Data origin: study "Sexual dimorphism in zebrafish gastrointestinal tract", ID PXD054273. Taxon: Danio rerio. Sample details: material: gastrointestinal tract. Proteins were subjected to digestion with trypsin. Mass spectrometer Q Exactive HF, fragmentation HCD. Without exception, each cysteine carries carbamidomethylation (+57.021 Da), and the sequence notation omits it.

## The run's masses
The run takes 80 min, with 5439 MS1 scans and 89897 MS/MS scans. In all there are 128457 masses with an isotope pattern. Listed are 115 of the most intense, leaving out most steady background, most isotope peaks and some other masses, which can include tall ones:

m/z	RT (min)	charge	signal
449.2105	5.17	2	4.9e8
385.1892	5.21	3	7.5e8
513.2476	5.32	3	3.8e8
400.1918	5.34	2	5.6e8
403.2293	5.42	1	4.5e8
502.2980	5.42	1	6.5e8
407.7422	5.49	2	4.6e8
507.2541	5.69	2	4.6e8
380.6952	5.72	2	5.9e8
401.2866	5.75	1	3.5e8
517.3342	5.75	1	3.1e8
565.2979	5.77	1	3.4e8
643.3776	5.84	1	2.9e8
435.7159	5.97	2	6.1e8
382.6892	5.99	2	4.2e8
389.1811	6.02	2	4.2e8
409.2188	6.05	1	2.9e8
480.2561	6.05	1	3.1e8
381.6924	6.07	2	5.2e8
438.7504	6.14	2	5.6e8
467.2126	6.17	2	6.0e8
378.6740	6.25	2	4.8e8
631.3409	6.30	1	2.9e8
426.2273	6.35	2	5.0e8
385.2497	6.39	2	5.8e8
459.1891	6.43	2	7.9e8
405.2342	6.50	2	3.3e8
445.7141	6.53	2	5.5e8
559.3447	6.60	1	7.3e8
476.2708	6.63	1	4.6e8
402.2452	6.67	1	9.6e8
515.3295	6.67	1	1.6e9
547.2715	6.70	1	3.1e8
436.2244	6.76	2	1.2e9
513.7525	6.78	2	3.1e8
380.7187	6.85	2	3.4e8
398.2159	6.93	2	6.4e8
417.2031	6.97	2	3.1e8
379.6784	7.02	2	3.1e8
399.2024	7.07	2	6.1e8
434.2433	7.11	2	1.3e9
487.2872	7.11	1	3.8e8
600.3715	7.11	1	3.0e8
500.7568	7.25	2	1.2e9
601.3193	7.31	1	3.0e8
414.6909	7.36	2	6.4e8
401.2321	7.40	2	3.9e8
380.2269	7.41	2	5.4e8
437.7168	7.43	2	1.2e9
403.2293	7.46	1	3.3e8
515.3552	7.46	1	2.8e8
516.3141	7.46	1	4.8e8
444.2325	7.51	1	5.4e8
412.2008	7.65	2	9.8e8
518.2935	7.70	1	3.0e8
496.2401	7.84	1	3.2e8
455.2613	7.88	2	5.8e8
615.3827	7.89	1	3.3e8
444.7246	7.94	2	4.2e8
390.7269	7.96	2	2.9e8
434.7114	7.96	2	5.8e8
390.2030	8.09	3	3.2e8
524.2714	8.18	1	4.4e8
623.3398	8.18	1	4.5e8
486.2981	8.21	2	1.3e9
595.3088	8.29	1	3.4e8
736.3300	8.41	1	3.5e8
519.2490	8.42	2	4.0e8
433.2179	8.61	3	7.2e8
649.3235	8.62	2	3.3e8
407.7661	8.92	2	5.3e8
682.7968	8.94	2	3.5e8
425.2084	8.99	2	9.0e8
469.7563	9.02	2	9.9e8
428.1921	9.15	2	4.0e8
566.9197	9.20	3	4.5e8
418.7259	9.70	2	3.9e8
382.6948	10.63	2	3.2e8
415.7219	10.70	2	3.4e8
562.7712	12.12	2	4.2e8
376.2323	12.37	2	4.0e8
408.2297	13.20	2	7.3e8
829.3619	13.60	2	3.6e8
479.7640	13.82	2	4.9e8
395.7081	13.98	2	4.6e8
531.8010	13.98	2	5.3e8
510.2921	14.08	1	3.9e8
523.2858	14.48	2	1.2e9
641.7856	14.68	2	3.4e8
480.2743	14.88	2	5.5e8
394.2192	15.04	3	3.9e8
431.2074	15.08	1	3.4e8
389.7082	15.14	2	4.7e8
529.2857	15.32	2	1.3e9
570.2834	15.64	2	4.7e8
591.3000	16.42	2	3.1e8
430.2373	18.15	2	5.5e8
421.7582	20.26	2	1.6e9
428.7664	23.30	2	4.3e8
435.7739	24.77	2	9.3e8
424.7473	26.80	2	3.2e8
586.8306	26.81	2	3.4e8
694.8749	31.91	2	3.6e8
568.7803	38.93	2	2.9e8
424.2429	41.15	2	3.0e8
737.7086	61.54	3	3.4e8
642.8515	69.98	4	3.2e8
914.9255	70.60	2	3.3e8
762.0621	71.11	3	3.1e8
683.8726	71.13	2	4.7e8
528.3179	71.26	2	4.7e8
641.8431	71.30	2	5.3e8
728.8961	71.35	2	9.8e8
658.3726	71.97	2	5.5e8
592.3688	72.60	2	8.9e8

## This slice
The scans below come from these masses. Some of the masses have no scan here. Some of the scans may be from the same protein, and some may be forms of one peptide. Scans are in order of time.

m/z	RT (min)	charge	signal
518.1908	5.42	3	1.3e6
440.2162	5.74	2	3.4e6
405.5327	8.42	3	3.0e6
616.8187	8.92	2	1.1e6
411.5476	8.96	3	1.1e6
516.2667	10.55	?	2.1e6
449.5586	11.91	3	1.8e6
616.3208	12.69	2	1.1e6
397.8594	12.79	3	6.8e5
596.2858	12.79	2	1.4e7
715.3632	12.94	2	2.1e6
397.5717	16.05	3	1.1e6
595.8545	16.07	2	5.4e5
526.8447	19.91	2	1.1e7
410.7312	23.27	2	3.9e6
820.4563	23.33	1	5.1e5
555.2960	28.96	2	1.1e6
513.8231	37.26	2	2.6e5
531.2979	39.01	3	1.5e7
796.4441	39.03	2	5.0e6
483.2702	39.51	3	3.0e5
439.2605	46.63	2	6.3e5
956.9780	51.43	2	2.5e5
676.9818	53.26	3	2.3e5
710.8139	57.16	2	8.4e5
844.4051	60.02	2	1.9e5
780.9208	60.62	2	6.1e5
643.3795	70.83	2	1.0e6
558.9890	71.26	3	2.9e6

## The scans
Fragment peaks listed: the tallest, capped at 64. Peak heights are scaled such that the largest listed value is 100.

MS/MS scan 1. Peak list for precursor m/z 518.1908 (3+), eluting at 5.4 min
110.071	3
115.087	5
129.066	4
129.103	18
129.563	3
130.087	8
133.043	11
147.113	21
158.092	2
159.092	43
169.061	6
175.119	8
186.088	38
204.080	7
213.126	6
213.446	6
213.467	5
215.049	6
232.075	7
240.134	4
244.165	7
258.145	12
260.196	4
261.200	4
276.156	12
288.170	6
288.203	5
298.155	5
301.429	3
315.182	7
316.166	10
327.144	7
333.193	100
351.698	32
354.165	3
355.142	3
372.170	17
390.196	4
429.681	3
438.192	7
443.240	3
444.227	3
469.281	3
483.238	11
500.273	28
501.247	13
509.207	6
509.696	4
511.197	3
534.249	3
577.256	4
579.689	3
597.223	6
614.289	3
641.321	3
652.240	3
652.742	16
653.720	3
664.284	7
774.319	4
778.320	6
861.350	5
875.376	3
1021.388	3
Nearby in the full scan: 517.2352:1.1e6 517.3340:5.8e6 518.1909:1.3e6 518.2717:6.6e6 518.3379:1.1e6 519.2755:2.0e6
Annotation:
147.113  y1
276.156  y2
390.196  y3
614.289  y5
774.319  y6
861.350  y7
1021.388  y8
511.197  y8^2
597.223  y10^2
232.075  b2
129.103  y1-18
130.087  y1-17
258.145  y2-18
652.240  y11-18^2
652.742  y11-17^2
204.080  a2
110.071  H immonium
133.043  C(cam) immonium
Match: ACQGDCSCSHNEK - 99%
Source protein: Serotransferrin (tfa, B8JL43)

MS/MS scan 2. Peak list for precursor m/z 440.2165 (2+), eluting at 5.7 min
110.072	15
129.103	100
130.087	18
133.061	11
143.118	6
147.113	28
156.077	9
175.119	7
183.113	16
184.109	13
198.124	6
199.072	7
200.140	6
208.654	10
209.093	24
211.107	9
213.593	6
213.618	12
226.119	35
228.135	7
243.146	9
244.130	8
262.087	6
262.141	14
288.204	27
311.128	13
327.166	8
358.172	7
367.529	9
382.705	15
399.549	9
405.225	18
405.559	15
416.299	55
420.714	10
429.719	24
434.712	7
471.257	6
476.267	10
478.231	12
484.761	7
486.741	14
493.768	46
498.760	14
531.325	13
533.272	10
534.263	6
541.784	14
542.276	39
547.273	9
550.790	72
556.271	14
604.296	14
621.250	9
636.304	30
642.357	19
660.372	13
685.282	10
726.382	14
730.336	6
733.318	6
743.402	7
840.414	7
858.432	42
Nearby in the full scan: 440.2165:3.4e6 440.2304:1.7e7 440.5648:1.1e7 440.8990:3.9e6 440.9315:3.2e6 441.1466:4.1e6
Annotation:
147.113  y1
262.141  y2
636.304  y5
382.705  y6^2
244.130  b2
733.318  b6
129.103  y1-18
130.087  y1-17
226.119  b2-18
Match: DKCTLDK - 99%
Source protein: Serotransferrin (tfa, B8JL43)

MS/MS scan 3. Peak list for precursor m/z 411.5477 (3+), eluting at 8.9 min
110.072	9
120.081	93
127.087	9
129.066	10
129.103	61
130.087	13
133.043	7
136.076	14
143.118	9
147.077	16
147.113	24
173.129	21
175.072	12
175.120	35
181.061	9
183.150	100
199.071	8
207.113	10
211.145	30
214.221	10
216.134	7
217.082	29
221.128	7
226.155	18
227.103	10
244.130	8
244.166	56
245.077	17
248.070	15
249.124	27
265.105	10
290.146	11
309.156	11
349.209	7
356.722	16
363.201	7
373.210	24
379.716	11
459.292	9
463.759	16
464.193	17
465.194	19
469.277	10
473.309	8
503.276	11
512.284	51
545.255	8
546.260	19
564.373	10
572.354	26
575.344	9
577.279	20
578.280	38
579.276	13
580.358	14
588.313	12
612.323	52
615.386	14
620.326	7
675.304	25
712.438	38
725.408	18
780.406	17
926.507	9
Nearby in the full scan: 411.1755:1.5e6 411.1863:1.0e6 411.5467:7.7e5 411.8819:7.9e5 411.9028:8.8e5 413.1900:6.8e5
Annotation:
147.113  y1
244.166  y2
459.292  y4
615.386  y6
712.438  y7
356.722  y7^2
175.072  b2
129.103  y1-18
130.087  y1-17
226.155  y2-18
147.077  a2
133.043  C(cam) immonium
Match: SSSCVPGVSKPK - 99%
Source protein: Serotransferrin (tfa, B8JL43)

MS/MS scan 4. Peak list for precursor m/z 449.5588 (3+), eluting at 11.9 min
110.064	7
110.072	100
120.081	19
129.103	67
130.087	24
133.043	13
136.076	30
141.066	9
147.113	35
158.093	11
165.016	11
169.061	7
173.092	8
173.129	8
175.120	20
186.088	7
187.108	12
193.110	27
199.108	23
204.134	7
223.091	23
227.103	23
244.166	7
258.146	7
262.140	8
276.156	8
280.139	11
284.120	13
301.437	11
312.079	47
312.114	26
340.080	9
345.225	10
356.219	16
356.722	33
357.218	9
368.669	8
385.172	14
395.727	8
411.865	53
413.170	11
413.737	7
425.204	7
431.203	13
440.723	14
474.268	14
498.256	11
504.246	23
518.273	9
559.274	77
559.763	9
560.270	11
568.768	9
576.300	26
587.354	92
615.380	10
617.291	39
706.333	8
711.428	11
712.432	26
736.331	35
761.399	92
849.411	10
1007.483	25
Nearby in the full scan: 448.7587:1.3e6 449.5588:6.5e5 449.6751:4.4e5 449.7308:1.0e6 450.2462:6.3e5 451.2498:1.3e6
Annotation:
147.113  y1
262.140  y2
576.300  y5
736.331  y6
368.669  y6^2
849.411  y7
1007.483  y9
504.246  y9^2
568.768  y10^2
617.291  y11^2
411.865  y11^3
498.256  b5
129.103  y1-18
130.087  y1-17
187.108  y3-17^2
559.274  y5-17
280.139  y5-17^2
559.763  y10-18^2
385.172  internal-PESA
133.043  C(cam) immonium
560.270  y10-18^2 isotope
Match: IPESAICGEKDK - 99%
Source protein: Serotransferrin (tfa, B8JL43)

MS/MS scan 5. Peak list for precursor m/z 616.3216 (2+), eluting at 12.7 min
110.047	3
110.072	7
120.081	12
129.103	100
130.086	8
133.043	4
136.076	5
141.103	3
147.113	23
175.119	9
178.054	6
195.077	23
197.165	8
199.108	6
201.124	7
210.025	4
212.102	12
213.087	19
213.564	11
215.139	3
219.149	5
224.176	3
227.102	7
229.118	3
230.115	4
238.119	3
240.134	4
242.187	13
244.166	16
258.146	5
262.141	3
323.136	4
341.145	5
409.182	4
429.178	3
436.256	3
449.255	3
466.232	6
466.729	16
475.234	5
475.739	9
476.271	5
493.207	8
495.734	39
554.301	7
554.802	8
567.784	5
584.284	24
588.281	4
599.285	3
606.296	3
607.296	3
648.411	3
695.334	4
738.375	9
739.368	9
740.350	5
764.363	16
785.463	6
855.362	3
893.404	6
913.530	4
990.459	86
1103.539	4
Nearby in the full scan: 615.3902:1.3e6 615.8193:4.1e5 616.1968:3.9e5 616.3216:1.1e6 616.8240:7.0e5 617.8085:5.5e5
Annotation:
147.113  y1
493.207  y4
606.296  y5
764.363  y7
893.404  y8
990.459  y9
495.734  y9^2
1103.539  y10
242.187  b2
129.103  y1-18
130.086  y1-17
258.146  y2-18
588.281  y5-18
224.176  b2-18
133.043  C(cam) immonium
Match: KIPESAICGEK - 99%
Source protein: Serotransferrin (tfa, B8JL43)

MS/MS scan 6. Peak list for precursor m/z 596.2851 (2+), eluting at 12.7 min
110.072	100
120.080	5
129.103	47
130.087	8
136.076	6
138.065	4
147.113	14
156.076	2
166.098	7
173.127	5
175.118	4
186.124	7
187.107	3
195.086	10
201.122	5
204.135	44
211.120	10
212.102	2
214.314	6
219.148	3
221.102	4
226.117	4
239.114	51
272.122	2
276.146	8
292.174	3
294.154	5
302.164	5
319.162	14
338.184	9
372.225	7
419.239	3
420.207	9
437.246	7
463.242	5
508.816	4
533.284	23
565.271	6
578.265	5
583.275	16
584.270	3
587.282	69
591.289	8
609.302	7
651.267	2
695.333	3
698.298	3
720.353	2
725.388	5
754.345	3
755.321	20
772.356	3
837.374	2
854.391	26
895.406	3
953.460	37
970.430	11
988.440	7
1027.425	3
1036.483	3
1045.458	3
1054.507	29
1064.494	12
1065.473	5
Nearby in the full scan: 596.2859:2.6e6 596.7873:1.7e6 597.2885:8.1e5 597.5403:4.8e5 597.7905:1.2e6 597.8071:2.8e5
Annotation:
147.113  y1
204.135  y2
319.162  y3
420.207  y4
583.275  y5
698.298  y6
755.321  y7
854.391  y8
953.460  y9
1054.507  y10
239.114  b2
338.184  b3
437.246  b4
609.302  b6
772.356  b7
988.440  b9
1045.458  b10
129.103  y1-18
130.087  y1-17
186.124  y2-18
187.107  y2-17
837.374  y8-17
221.102  b2-18
419.239  b4-18
591.289  b6-18
754.345  b7-18
970.430  b9-18
211.120  a2
587.282  prec-18^2
272.122  internal-VGD
110.072  H immonium
136.076  Y immonium
Match: HTVVGDYTDGK - 99%
Source protein: Serotransferrin (tfa, B8JL43)

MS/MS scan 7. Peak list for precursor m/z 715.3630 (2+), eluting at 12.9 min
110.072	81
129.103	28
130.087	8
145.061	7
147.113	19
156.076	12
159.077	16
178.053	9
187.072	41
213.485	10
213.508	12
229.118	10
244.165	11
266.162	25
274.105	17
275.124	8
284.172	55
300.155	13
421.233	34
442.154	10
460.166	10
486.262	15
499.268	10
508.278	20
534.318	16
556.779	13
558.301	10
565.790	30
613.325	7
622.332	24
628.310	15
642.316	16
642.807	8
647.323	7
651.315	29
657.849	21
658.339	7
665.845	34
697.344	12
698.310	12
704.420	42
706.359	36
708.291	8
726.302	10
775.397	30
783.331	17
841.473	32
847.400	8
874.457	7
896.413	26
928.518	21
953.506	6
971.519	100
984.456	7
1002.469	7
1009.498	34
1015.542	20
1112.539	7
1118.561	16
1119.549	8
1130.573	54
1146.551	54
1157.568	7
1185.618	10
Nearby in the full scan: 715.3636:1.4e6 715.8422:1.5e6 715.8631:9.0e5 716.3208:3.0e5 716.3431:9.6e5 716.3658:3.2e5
Annotation: none made
Match: not identified

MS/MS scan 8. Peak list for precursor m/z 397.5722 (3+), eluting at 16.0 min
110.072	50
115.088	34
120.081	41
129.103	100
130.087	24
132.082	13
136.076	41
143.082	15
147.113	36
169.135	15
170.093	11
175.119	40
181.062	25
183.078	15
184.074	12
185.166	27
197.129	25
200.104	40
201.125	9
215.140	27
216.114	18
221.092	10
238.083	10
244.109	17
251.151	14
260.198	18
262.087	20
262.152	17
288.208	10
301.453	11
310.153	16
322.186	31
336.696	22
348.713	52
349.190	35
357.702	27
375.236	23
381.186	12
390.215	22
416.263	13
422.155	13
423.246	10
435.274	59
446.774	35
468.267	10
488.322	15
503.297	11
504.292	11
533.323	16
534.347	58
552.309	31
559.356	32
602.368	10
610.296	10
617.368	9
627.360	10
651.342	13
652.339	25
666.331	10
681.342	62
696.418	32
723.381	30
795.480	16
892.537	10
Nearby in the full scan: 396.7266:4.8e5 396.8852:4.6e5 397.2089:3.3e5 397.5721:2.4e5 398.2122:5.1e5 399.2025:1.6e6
Annotation:
175.119  y1
488.322  y4
559.356  y5
696.418  y6
348.713  y6^2
795.480  y7
892.537  y8
446.774  y8^2
200.104  b2
183.078  b2-17
504.292  internal-PVHAV
110.072  H immonium
Match: AQVPVHAVITR - 98%
Source protein: Serotransferrin (tfa, B8JL43)

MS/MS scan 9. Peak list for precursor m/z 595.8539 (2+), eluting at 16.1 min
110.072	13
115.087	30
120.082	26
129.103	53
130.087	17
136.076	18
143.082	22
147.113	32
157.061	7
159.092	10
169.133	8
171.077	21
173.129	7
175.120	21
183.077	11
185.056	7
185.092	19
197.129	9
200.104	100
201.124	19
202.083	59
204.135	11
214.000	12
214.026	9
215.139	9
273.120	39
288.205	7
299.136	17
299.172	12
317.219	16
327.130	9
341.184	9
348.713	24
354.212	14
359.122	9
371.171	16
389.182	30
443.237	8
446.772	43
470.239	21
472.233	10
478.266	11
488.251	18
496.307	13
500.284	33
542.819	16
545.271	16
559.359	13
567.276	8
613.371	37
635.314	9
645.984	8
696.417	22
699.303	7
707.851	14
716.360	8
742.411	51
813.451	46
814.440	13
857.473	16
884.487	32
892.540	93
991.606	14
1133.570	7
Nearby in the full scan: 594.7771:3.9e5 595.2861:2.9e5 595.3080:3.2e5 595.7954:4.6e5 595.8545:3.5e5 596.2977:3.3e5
The same neutral mass as scan 8, in a different charge state and at about the same time. Shared peaks include that scan's b2, y1, y5, y6, y6^2, y8 and y8^2.
Annotation:
175.120  y1
559.359  y5
696.417  y6
348.713  y6^2
892.540  y8
446.772  y8^2
991.606  y9
496.307  y9^2
200.104  b2
299.172  b3
183.077  b2-17
478.266  b5-17
500.284  b10-17^2
110.072  H immonium
Match: AQVPVHAVITR - 98%
Source protein: Serotransferrin (tfa, B8JL43)

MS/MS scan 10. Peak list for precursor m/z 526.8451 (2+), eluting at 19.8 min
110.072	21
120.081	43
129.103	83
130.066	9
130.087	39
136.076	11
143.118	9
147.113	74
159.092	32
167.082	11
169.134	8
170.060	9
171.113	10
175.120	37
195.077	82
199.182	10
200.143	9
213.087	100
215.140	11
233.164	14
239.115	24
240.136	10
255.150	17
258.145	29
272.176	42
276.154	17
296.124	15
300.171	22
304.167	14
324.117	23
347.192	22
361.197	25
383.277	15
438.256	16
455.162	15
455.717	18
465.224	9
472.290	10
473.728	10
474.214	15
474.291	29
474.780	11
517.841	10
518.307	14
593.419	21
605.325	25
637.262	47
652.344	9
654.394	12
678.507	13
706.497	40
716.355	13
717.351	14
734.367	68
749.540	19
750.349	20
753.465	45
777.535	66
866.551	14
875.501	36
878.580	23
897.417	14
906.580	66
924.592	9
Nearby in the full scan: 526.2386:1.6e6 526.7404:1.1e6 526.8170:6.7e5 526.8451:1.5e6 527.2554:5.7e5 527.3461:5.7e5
Annotation:
147.113  y1
276.154  y2
347.192  y3
383.277  b3
593.419  b5
706.497  b6
777.535  b7
906.580  b8
129.103  y1-18
130.087  y1-17
258.145  y2-18
199.182  a2
678.507  a6
749.540  a7
878.580  a8
517.841  prec-18^2
Match: LLRPIIAEK - 99%
Source protein: Serotransferrin (tfa, B8JL43)

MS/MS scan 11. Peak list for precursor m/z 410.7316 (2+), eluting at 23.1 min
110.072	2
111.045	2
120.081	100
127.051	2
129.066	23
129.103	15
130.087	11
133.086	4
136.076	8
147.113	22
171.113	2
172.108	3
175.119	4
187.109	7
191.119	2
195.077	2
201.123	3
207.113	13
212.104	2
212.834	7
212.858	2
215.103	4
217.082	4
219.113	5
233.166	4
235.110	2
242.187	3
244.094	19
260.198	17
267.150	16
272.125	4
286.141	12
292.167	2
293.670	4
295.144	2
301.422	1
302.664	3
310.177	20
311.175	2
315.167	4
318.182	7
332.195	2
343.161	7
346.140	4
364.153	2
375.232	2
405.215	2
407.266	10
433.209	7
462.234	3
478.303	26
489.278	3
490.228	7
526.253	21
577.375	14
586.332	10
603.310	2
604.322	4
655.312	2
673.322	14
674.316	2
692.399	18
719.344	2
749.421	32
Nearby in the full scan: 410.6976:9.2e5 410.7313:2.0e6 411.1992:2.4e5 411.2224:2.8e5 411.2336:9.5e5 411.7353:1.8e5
Annotation:
147.113  y1
260.198  y2
407.266  y3
478.303  y4
577.375  y5
692.399  y6
749.421  y7
129.066  b2
244.094  b3
343.161  b4
129.103  y1-18
130.087  y1-17
242.187  y2-18
315.167  a4
171.113  internal-VA
187.109  internal-DV-28
191.119  internal-AF-28
215.103  internal-DV
219.113  internal-AF
272.125  internal-GDV
286.141  internal-DVA
318.182  internal-VAF
332.195  internal-AFI
433.209  internal-DVAF
120.081  F immonium
Match: AGDVAFIK - 99%
Source protein: Serotransferrin (tfa, B8JL43)

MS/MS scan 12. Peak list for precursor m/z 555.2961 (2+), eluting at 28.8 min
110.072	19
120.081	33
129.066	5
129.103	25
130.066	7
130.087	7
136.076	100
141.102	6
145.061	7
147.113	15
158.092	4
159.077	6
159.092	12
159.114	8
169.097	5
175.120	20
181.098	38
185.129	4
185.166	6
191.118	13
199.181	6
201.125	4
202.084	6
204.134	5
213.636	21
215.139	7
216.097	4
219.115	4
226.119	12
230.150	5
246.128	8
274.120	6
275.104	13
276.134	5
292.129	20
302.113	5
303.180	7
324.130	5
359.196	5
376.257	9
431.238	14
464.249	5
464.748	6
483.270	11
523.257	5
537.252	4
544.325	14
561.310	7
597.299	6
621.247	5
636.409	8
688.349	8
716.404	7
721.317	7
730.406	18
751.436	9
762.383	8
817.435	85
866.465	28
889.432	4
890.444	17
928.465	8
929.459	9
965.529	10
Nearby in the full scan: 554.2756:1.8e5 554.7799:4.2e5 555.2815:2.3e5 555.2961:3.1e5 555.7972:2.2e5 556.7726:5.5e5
Annotation:
147.113  y1
376.257  y3
636.409  y5
751.436  y6
866.465  y7
965.529  y8
483.270  y8^2
145.061  b2
621.247  b6
129.103  y1-18
130.087  y1-17
226.119  b3-18
120.081  F immonium
Match: GSVDDFLTKK - 99%
Source protein: Serotransferrin (tfa, B8JL43)

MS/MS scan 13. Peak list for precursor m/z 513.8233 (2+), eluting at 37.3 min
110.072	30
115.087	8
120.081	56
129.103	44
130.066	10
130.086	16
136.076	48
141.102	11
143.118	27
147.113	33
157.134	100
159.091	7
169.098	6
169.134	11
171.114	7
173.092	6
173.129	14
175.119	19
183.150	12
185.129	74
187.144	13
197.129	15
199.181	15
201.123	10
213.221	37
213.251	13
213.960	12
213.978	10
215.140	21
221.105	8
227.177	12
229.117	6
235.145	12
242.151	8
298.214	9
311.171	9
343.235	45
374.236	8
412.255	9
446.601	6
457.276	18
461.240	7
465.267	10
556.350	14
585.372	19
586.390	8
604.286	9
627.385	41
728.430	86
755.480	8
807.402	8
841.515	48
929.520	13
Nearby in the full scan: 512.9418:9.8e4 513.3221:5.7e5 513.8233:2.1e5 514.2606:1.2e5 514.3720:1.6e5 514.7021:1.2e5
Annotation:
147.113  y1
343.235  y3
457.276  y4
556.350  y5
627.385  y6
728.430  y7
841.515  y8
185.129  b2
298.214  b3
129.103  y1-18
130.086  y1-17
412.255  y8-18^2
157.134  a2
143.118  internal-AV-28
169.134  internal-PV-28
171.114  internal-AV
173.092  internal-TA
187.144  internal-LT-28
197.129  internal-PV
199.181  internal-LL-28
215.140  internal-LT
227.177  internal-LL
311.171  internal-VNP
Match: ALLTAVNPVK selected as M+1 - 99%
Source protein: WASH complex subunit 5 (washc5, Q7ZVM1)

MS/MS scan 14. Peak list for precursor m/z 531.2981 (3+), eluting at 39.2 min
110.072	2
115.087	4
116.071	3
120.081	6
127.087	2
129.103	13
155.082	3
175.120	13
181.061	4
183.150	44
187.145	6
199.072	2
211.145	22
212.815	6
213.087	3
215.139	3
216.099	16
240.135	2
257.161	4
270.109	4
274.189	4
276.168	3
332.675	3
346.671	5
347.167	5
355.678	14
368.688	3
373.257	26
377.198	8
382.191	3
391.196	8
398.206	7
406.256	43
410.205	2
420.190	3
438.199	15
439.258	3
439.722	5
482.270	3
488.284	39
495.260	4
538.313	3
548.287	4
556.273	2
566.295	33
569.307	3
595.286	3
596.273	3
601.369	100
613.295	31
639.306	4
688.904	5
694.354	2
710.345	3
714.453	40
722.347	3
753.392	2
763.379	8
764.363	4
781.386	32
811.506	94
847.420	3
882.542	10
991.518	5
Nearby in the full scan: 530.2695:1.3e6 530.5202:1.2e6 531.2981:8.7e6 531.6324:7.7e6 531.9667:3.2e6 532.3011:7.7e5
Annotation:
175.120  y1
274.189  y2
373.257  y3
488.284  y4
601.369  y5
714.453  y6
811.506  y7
406.256  y7^2
882.542  y8
688.904  y13^2
216.099  b2
556.273  b5
613.295  b6
710.345  b7
355.678  b7^2
781.386  b8
391.196  b8^2
439.722  b9^2
991.518  b10
257.161  y2-17
199.072  b2-17
595.286  b6-18
596.273  b6-17
346.671  b7-18^2
347.167  b7-17^2
763.379  b8-18
764.363  b8-17
382.191  b8-18^2
753.392  a8
127.087  internal-GP-28
155.082  internal-GP
183.150  internal-PI-28
211.145  internal-PI
213.087  internal-PD
270.109  internal-PDG
398.206  internal-KPDG
438.199  internal-PDGPA
439.258  internal-PIID
Match: SQKPDGPAPIIDVVR - 99%
Source protein: Large ribosomal subunit protein uL15 (rpl27a, Q6P2M0)

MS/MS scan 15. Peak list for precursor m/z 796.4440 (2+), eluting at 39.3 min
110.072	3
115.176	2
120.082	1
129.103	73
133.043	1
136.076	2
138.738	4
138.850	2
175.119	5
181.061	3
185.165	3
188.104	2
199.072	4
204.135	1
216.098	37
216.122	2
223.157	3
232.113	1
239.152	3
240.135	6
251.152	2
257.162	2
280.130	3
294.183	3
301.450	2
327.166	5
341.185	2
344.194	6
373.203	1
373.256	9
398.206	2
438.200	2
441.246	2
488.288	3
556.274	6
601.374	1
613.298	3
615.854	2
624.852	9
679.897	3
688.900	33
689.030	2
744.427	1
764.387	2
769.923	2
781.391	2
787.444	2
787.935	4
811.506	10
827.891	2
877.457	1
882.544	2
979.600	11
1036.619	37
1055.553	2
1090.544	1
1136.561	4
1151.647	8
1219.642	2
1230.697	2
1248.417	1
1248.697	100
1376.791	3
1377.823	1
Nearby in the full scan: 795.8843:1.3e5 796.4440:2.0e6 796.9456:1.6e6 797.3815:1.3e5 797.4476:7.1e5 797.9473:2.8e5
Same neutral mass as scan 14, in a different charge state and at about the same time. Shared peaks include that scan's b8, y1, y3, y4, y5, y7, y8 and y13^2.
Annotation:
175.119  y1
373.256  y3
488.288  y4
601.374  y5
811.506  y7
882.544  y8
979.600  y9
1036.619  y10
1151.647  y11
1248.697  y12
624.852  y12^2
1376.791  y13
688.900  y13^2
216.098  b2
344.194  b3
441.246  b4
556.274  b5
613.298  b6
781.391  b8
1219.642  b12
257.162  y2-17
1230.697  y12-18
615.854  y12-18^2
679.897  y13-18^2
199.072  b2-17
327.166  b3-17
188.104  a2
787.444  prec-18^2
787.935  prec-17^2
341.185  internal-KPD
398.206  internal-KPDG
438.200  internal-PDGPA
Match: SQKPDGPAPIIDVVR - 99%
Source protein: Large ribosomal subunit protein uL15 (rpl27a, Q6P2M0)

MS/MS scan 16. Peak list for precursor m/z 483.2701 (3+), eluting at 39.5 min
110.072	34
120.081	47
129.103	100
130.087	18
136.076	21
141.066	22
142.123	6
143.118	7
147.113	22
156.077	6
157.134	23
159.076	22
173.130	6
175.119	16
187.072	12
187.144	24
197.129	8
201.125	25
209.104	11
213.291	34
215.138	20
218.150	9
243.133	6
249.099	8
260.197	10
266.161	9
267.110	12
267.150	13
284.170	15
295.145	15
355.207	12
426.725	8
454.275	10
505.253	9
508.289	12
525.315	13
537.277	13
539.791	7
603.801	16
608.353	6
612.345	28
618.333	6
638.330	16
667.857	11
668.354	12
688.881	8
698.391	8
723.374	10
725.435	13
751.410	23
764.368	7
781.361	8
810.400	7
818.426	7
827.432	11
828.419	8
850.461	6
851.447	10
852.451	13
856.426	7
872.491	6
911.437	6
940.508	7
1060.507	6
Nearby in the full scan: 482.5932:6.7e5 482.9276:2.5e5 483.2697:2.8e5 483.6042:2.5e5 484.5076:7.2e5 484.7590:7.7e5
Annotation:
147.113  y1
260.197  y2
698.391  y5
827.432  y6
940.508  y7
603.801  y9^2
667.857  y10^2
508.289  b4
129.103  y1-18
130.087  y1-17
810.400  y6-17
110.072  H immonium
120.081  F immonium
136.076  Y immonium
668.354  y10^2 isotope
Match: LKEHLEYFQLK - 99%
Source protein: Interferon-induced protein 44 (ifi44a7, A0A8M3AXQ2)

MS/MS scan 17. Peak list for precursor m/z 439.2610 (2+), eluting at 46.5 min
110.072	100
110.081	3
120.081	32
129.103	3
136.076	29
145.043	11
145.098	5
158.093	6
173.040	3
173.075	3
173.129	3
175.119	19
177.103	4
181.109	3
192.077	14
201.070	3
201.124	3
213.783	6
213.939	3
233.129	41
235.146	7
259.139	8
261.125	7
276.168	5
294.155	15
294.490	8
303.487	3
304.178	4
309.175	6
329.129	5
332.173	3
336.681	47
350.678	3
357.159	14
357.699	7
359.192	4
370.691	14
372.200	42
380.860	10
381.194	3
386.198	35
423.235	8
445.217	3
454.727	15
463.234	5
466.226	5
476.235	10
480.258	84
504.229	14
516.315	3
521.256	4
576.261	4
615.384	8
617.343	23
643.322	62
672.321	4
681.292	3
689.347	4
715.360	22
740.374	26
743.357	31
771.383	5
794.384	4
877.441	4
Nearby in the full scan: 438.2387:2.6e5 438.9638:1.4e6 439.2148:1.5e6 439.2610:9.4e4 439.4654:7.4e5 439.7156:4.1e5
Annotation:
175.119  y1
516.315  y4
615.384  y5
158.093  y1-17
235.146  a2
136.076  Y immonium
Match: YVVDLIR - 50%
Source protein: WASH complex subunit 5 (washc5, Q7ZVM1), if the peptide is right

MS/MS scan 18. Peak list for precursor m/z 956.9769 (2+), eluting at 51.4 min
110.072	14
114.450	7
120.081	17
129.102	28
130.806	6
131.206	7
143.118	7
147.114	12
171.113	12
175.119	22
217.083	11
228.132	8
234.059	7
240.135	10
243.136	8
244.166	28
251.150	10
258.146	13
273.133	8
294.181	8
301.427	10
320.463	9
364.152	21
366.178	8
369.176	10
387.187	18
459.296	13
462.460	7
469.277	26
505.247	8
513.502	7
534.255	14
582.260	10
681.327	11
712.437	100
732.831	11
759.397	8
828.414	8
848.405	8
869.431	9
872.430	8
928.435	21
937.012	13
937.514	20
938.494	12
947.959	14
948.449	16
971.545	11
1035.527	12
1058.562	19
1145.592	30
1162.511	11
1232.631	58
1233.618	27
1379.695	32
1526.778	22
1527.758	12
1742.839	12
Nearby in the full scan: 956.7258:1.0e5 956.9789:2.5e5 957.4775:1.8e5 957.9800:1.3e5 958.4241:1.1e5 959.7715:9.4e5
Relative to scan 3, this peptide measures about 680.32 Da heavier. The peaks in common include that scan's y1, y2, y4 and y7.
Annotation:
147.114  y1
244.166  y2
459.296  y4
712.437  y7
971.545  y9
1058.562  y10
1145.592  y11
1232.631  y12
1379.695  y13
1526.778  y14
828.414  y15^2
1742.839  y16
171.113  b2
258.146  b3
387.187  b4
534.255  b5
681.327  b6
129.102  y1-18
240.135  b3-18
369.176  b4-18
143.118  a2
947.959  prec-18^2
948.449  prec-17^2
217.083  internal-SE
364.152  internal-SEF
469.277  internal-PGVSK
120.081  F immonium
Match: AVSEFFSSSCVPGVSKPK - 99%
Source protein: Serotransferrin (tfa, B8JL43)

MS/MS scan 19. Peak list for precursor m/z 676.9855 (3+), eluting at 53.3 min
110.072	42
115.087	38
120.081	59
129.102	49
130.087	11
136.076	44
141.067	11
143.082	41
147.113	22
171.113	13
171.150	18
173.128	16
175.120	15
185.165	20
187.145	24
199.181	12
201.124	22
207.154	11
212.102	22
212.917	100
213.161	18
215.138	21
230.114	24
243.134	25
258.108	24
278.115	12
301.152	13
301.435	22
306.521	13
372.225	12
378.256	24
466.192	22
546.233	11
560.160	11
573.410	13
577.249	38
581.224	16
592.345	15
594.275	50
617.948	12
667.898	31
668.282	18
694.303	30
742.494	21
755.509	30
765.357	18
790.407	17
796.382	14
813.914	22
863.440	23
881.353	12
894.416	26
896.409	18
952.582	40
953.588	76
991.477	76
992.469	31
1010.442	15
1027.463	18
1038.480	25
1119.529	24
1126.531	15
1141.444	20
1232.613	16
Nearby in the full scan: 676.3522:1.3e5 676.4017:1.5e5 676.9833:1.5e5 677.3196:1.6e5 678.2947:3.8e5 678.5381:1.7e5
Annotation:
175.120  y1
466.192  y3
581.224  y4
694.303  y5
894.416  y7
991.477  y8
1119.529  y9
1232.613  y10
765.357  y12^2
143.082  b2
258.108  b3
1038.480  b9
115.087  a2
230.114  a3
110.072  H immonium
Match: AADIECHLQPTVIDCMR - 90%
Source protein: Serotransferrin (tfa, B8JL43)

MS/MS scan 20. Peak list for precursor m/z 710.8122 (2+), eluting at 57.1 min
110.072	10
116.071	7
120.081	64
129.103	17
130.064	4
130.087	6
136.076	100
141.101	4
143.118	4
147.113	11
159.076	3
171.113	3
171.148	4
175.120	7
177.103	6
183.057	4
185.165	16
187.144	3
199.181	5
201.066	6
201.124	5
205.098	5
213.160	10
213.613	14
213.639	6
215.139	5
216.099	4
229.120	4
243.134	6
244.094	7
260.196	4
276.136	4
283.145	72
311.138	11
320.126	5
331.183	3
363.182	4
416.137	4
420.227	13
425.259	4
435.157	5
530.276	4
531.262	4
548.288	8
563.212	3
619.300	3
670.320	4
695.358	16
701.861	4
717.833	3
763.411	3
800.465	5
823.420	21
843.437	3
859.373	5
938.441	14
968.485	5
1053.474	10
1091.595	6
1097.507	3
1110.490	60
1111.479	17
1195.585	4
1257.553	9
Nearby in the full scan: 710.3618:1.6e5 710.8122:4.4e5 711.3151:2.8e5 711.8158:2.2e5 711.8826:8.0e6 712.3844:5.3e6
Annotation:
147.113  y1
260.196  y2
420.227  y3
548.288  y4
695.358  y5
823.420  y7
938.441  y8
1053.474  y9
1110.490  y10
1257.553  y11
311.138  b2
129.103  y1-18
130.087  y1-17
530.276  y4-18
531.262  y4-17
283.145  a2
177.103  internal-FG-28
205.098  internal-FG
244.094  internal-DGA
276.136  internal-FQ
320.126  internal-FGD
120.081  F immonium
136.076  Y immonium
Match: YFGDDGAFQCLK - 99%
Source protein: Serotransferrin (tfa, B8JL43)

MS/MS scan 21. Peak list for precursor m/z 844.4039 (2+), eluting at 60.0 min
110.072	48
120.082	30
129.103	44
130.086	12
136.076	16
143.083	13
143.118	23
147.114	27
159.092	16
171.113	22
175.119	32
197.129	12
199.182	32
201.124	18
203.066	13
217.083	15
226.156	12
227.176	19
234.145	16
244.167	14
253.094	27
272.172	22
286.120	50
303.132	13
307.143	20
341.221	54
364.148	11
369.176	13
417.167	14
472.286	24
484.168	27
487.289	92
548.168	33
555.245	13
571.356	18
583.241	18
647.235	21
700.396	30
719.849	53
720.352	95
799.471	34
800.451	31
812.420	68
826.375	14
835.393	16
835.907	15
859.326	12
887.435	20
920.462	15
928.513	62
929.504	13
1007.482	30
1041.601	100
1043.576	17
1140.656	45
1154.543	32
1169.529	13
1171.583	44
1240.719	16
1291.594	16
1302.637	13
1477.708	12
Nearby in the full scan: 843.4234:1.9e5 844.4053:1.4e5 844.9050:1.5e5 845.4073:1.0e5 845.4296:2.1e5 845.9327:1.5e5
Relative to scan 18, this peptide measures about 225.15 Da lighter. The peaks in common include scan 18's b2 and y1. Shifted by that mass: scan 18's y4 to 234.145 (y2 here), y7 to 487.289 (y5 here), y11 to 920.462 (y9 here), y12 to 1007.482 (y10 here), y13 to 1154.543 (y11 here).
Annotation:
147.114  y1
234.145  y2
487.289  y5
920.462  y9
1007.482  y10
1154.543  y11
171.113  b2
129.103  y1-18
130.086  y1-17
369.176  b4-18
143.118  a2
835.393  prec-18^2
120.082  F immonium
Match: AVSEFFSSSCVPGVSK - 90%
Source protein: Serotransferrin (tfa, B8JL43)

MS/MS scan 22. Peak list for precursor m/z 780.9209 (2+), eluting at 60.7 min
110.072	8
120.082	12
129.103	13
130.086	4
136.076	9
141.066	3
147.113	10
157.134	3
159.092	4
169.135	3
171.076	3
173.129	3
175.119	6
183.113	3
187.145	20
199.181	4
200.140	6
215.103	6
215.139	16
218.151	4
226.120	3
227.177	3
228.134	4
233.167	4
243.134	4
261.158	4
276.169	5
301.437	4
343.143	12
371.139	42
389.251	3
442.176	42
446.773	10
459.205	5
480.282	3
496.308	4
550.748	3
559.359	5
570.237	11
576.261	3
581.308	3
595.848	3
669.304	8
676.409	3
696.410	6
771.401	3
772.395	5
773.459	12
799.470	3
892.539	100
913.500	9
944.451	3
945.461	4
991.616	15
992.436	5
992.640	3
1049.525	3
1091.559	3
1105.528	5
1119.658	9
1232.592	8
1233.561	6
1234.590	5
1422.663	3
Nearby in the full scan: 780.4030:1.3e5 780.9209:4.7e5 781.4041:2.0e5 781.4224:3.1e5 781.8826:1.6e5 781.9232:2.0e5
Relative to scan 8, this peptide measures about 370.13 Da heavier. The peaks in common include that scan's y1, y5, y6, y8 and y8^2. Shifted by that mass: that scan's b2 to 570.237 (b5 here).
Annotation:
175.119  y1
276.169  y2
389.251  y3
559.359  y5
696.410  y6
892.539  y8
446.773  y8^2
991.616  y9
496.308  y9^2
1119.658  y10
595.848  y11^2
371.139  b3
442.176  b4
570.237  b5
669.304  b6
343.143  a3
187.145  internal-IT-28
200.140  internal-QV-28
215.139  internal-IT
228.134  internal-QV
110.072  H immonium
Match: CN(-17.03)LAQVPVHAVITR - 75%
Source protein: Serotransferrin (tfa, B8JL43), if the peptide is right

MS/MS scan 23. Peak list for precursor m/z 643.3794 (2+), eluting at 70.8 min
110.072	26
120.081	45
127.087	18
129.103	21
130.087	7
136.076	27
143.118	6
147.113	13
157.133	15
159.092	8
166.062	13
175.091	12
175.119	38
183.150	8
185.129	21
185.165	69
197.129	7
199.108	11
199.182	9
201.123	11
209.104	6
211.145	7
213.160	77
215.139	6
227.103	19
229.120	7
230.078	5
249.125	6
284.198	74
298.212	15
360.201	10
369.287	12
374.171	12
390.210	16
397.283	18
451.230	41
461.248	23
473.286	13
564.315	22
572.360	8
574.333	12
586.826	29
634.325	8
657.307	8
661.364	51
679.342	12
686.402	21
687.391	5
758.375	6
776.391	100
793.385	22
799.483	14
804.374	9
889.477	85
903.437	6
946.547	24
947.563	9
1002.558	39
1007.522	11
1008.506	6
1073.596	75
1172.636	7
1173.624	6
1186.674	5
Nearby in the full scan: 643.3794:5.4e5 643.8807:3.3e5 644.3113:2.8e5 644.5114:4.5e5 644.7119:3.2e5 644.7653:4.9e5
Annotation:
175.119  y1
390.210  y3
461.248  y4
574.333  y5
661.364  y6
776.391  y7
889.477  y8
1002.558  y9
1073.596  y10
1186.674  y11
213.160  b2
284.198  b3
397.283  b4
758.375  y7-18
185.165  a2
369.287  a4
157.133  internal-LA-28
185.129  internal-LA
201.123  internal-SL
229.120  internal-LD
298.212  internal-LAL
Match: VLALLDSLASQR - 99%
Source protein: Protein virilizer homolog isoform X1 (virma, A0A8M2B4B7)
Looks chimeric with: IPEFLNVIGQR, charge 2, m/z 643.37; its peaks: b2 211.145, y3 360.201, y4 473.286, y7 799.483, y8 946.547

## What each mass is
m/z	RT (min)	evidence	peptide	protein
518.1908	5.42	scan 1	ACQGDCSCSHNEK	tfa
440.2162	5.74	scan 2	DKCTLDK	tfa
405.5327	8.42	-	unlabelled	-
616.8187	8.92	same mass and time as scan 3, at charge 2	SSSCVPGVSKPK	tfa
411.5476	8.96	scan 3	SSSCVPGVSKPK	tfa
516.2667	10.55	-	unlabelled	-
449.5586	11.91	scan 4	IPESAICGEKDK	tfa
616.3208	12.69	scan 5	KIPESAICGEK	tfa
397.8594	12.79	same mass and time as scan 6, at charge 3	HTVVGDYTDGK	tfa
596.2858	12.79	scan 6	HTVVGDYTDGK	tfa
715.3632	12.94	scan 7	unlabelled	-
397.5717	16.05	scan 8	AQVPVHAVITR	tfa
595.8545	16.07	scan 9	AQVPVHAVITR	tfa
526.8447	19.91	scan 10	LLRPIIAEK	tfa
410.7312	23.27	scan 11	AGDVAFIK	tfa
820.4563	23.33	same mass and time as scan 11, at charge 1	AGDVAFIK	tfa
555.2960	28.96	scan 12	GSVDDFLTKK	tfa
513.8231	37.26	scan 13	ALLTAVNPVK selected as M+1	washc5
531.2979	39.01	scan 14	SQKPDGPAPIIDVVR	rpl27a
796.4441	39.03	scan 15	SQKPDGPAPIIDVVR	rpl27a
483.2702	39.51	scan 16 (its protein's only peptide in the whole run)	LKEHLEYFQLK	ifi44a7 (rests on one peptide)
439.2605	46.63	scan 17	YVVDLIR (only a guess)	washc5, if the peptide is right
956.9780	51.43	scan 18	AVSEFFSSSCVPGVSKPK	tfa
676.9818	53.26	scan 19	AADIECHLQPTVIDCMR	tfa
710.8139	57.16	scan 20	YFGDDGAFQCLK	tfa
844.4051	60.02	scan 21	AVSEFFSSSCVPGVSK	tfa
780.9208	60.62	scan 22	CN(-17.03)LAQVPVHAVITR (uncertain)	tfa, if the peptide is right
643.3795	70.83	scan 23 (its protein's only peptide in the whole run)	VLALLDSLASQR	virma (rests on one peptide)
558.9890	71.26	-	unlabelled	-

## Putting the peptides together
- Scans 1, 2, 3, 4, 5, 6, 8, 9, 10, 11, 12, 18, 19, 20 and 21: 14 peptides of Serotransferrin (tfa, B8JL43). These scans cover residues 45-61, 87-95, 159-176, 183-207, 454-471, 526-544, 580-590 and 634-643 of its 673 residues. Scan 22 may belong here too.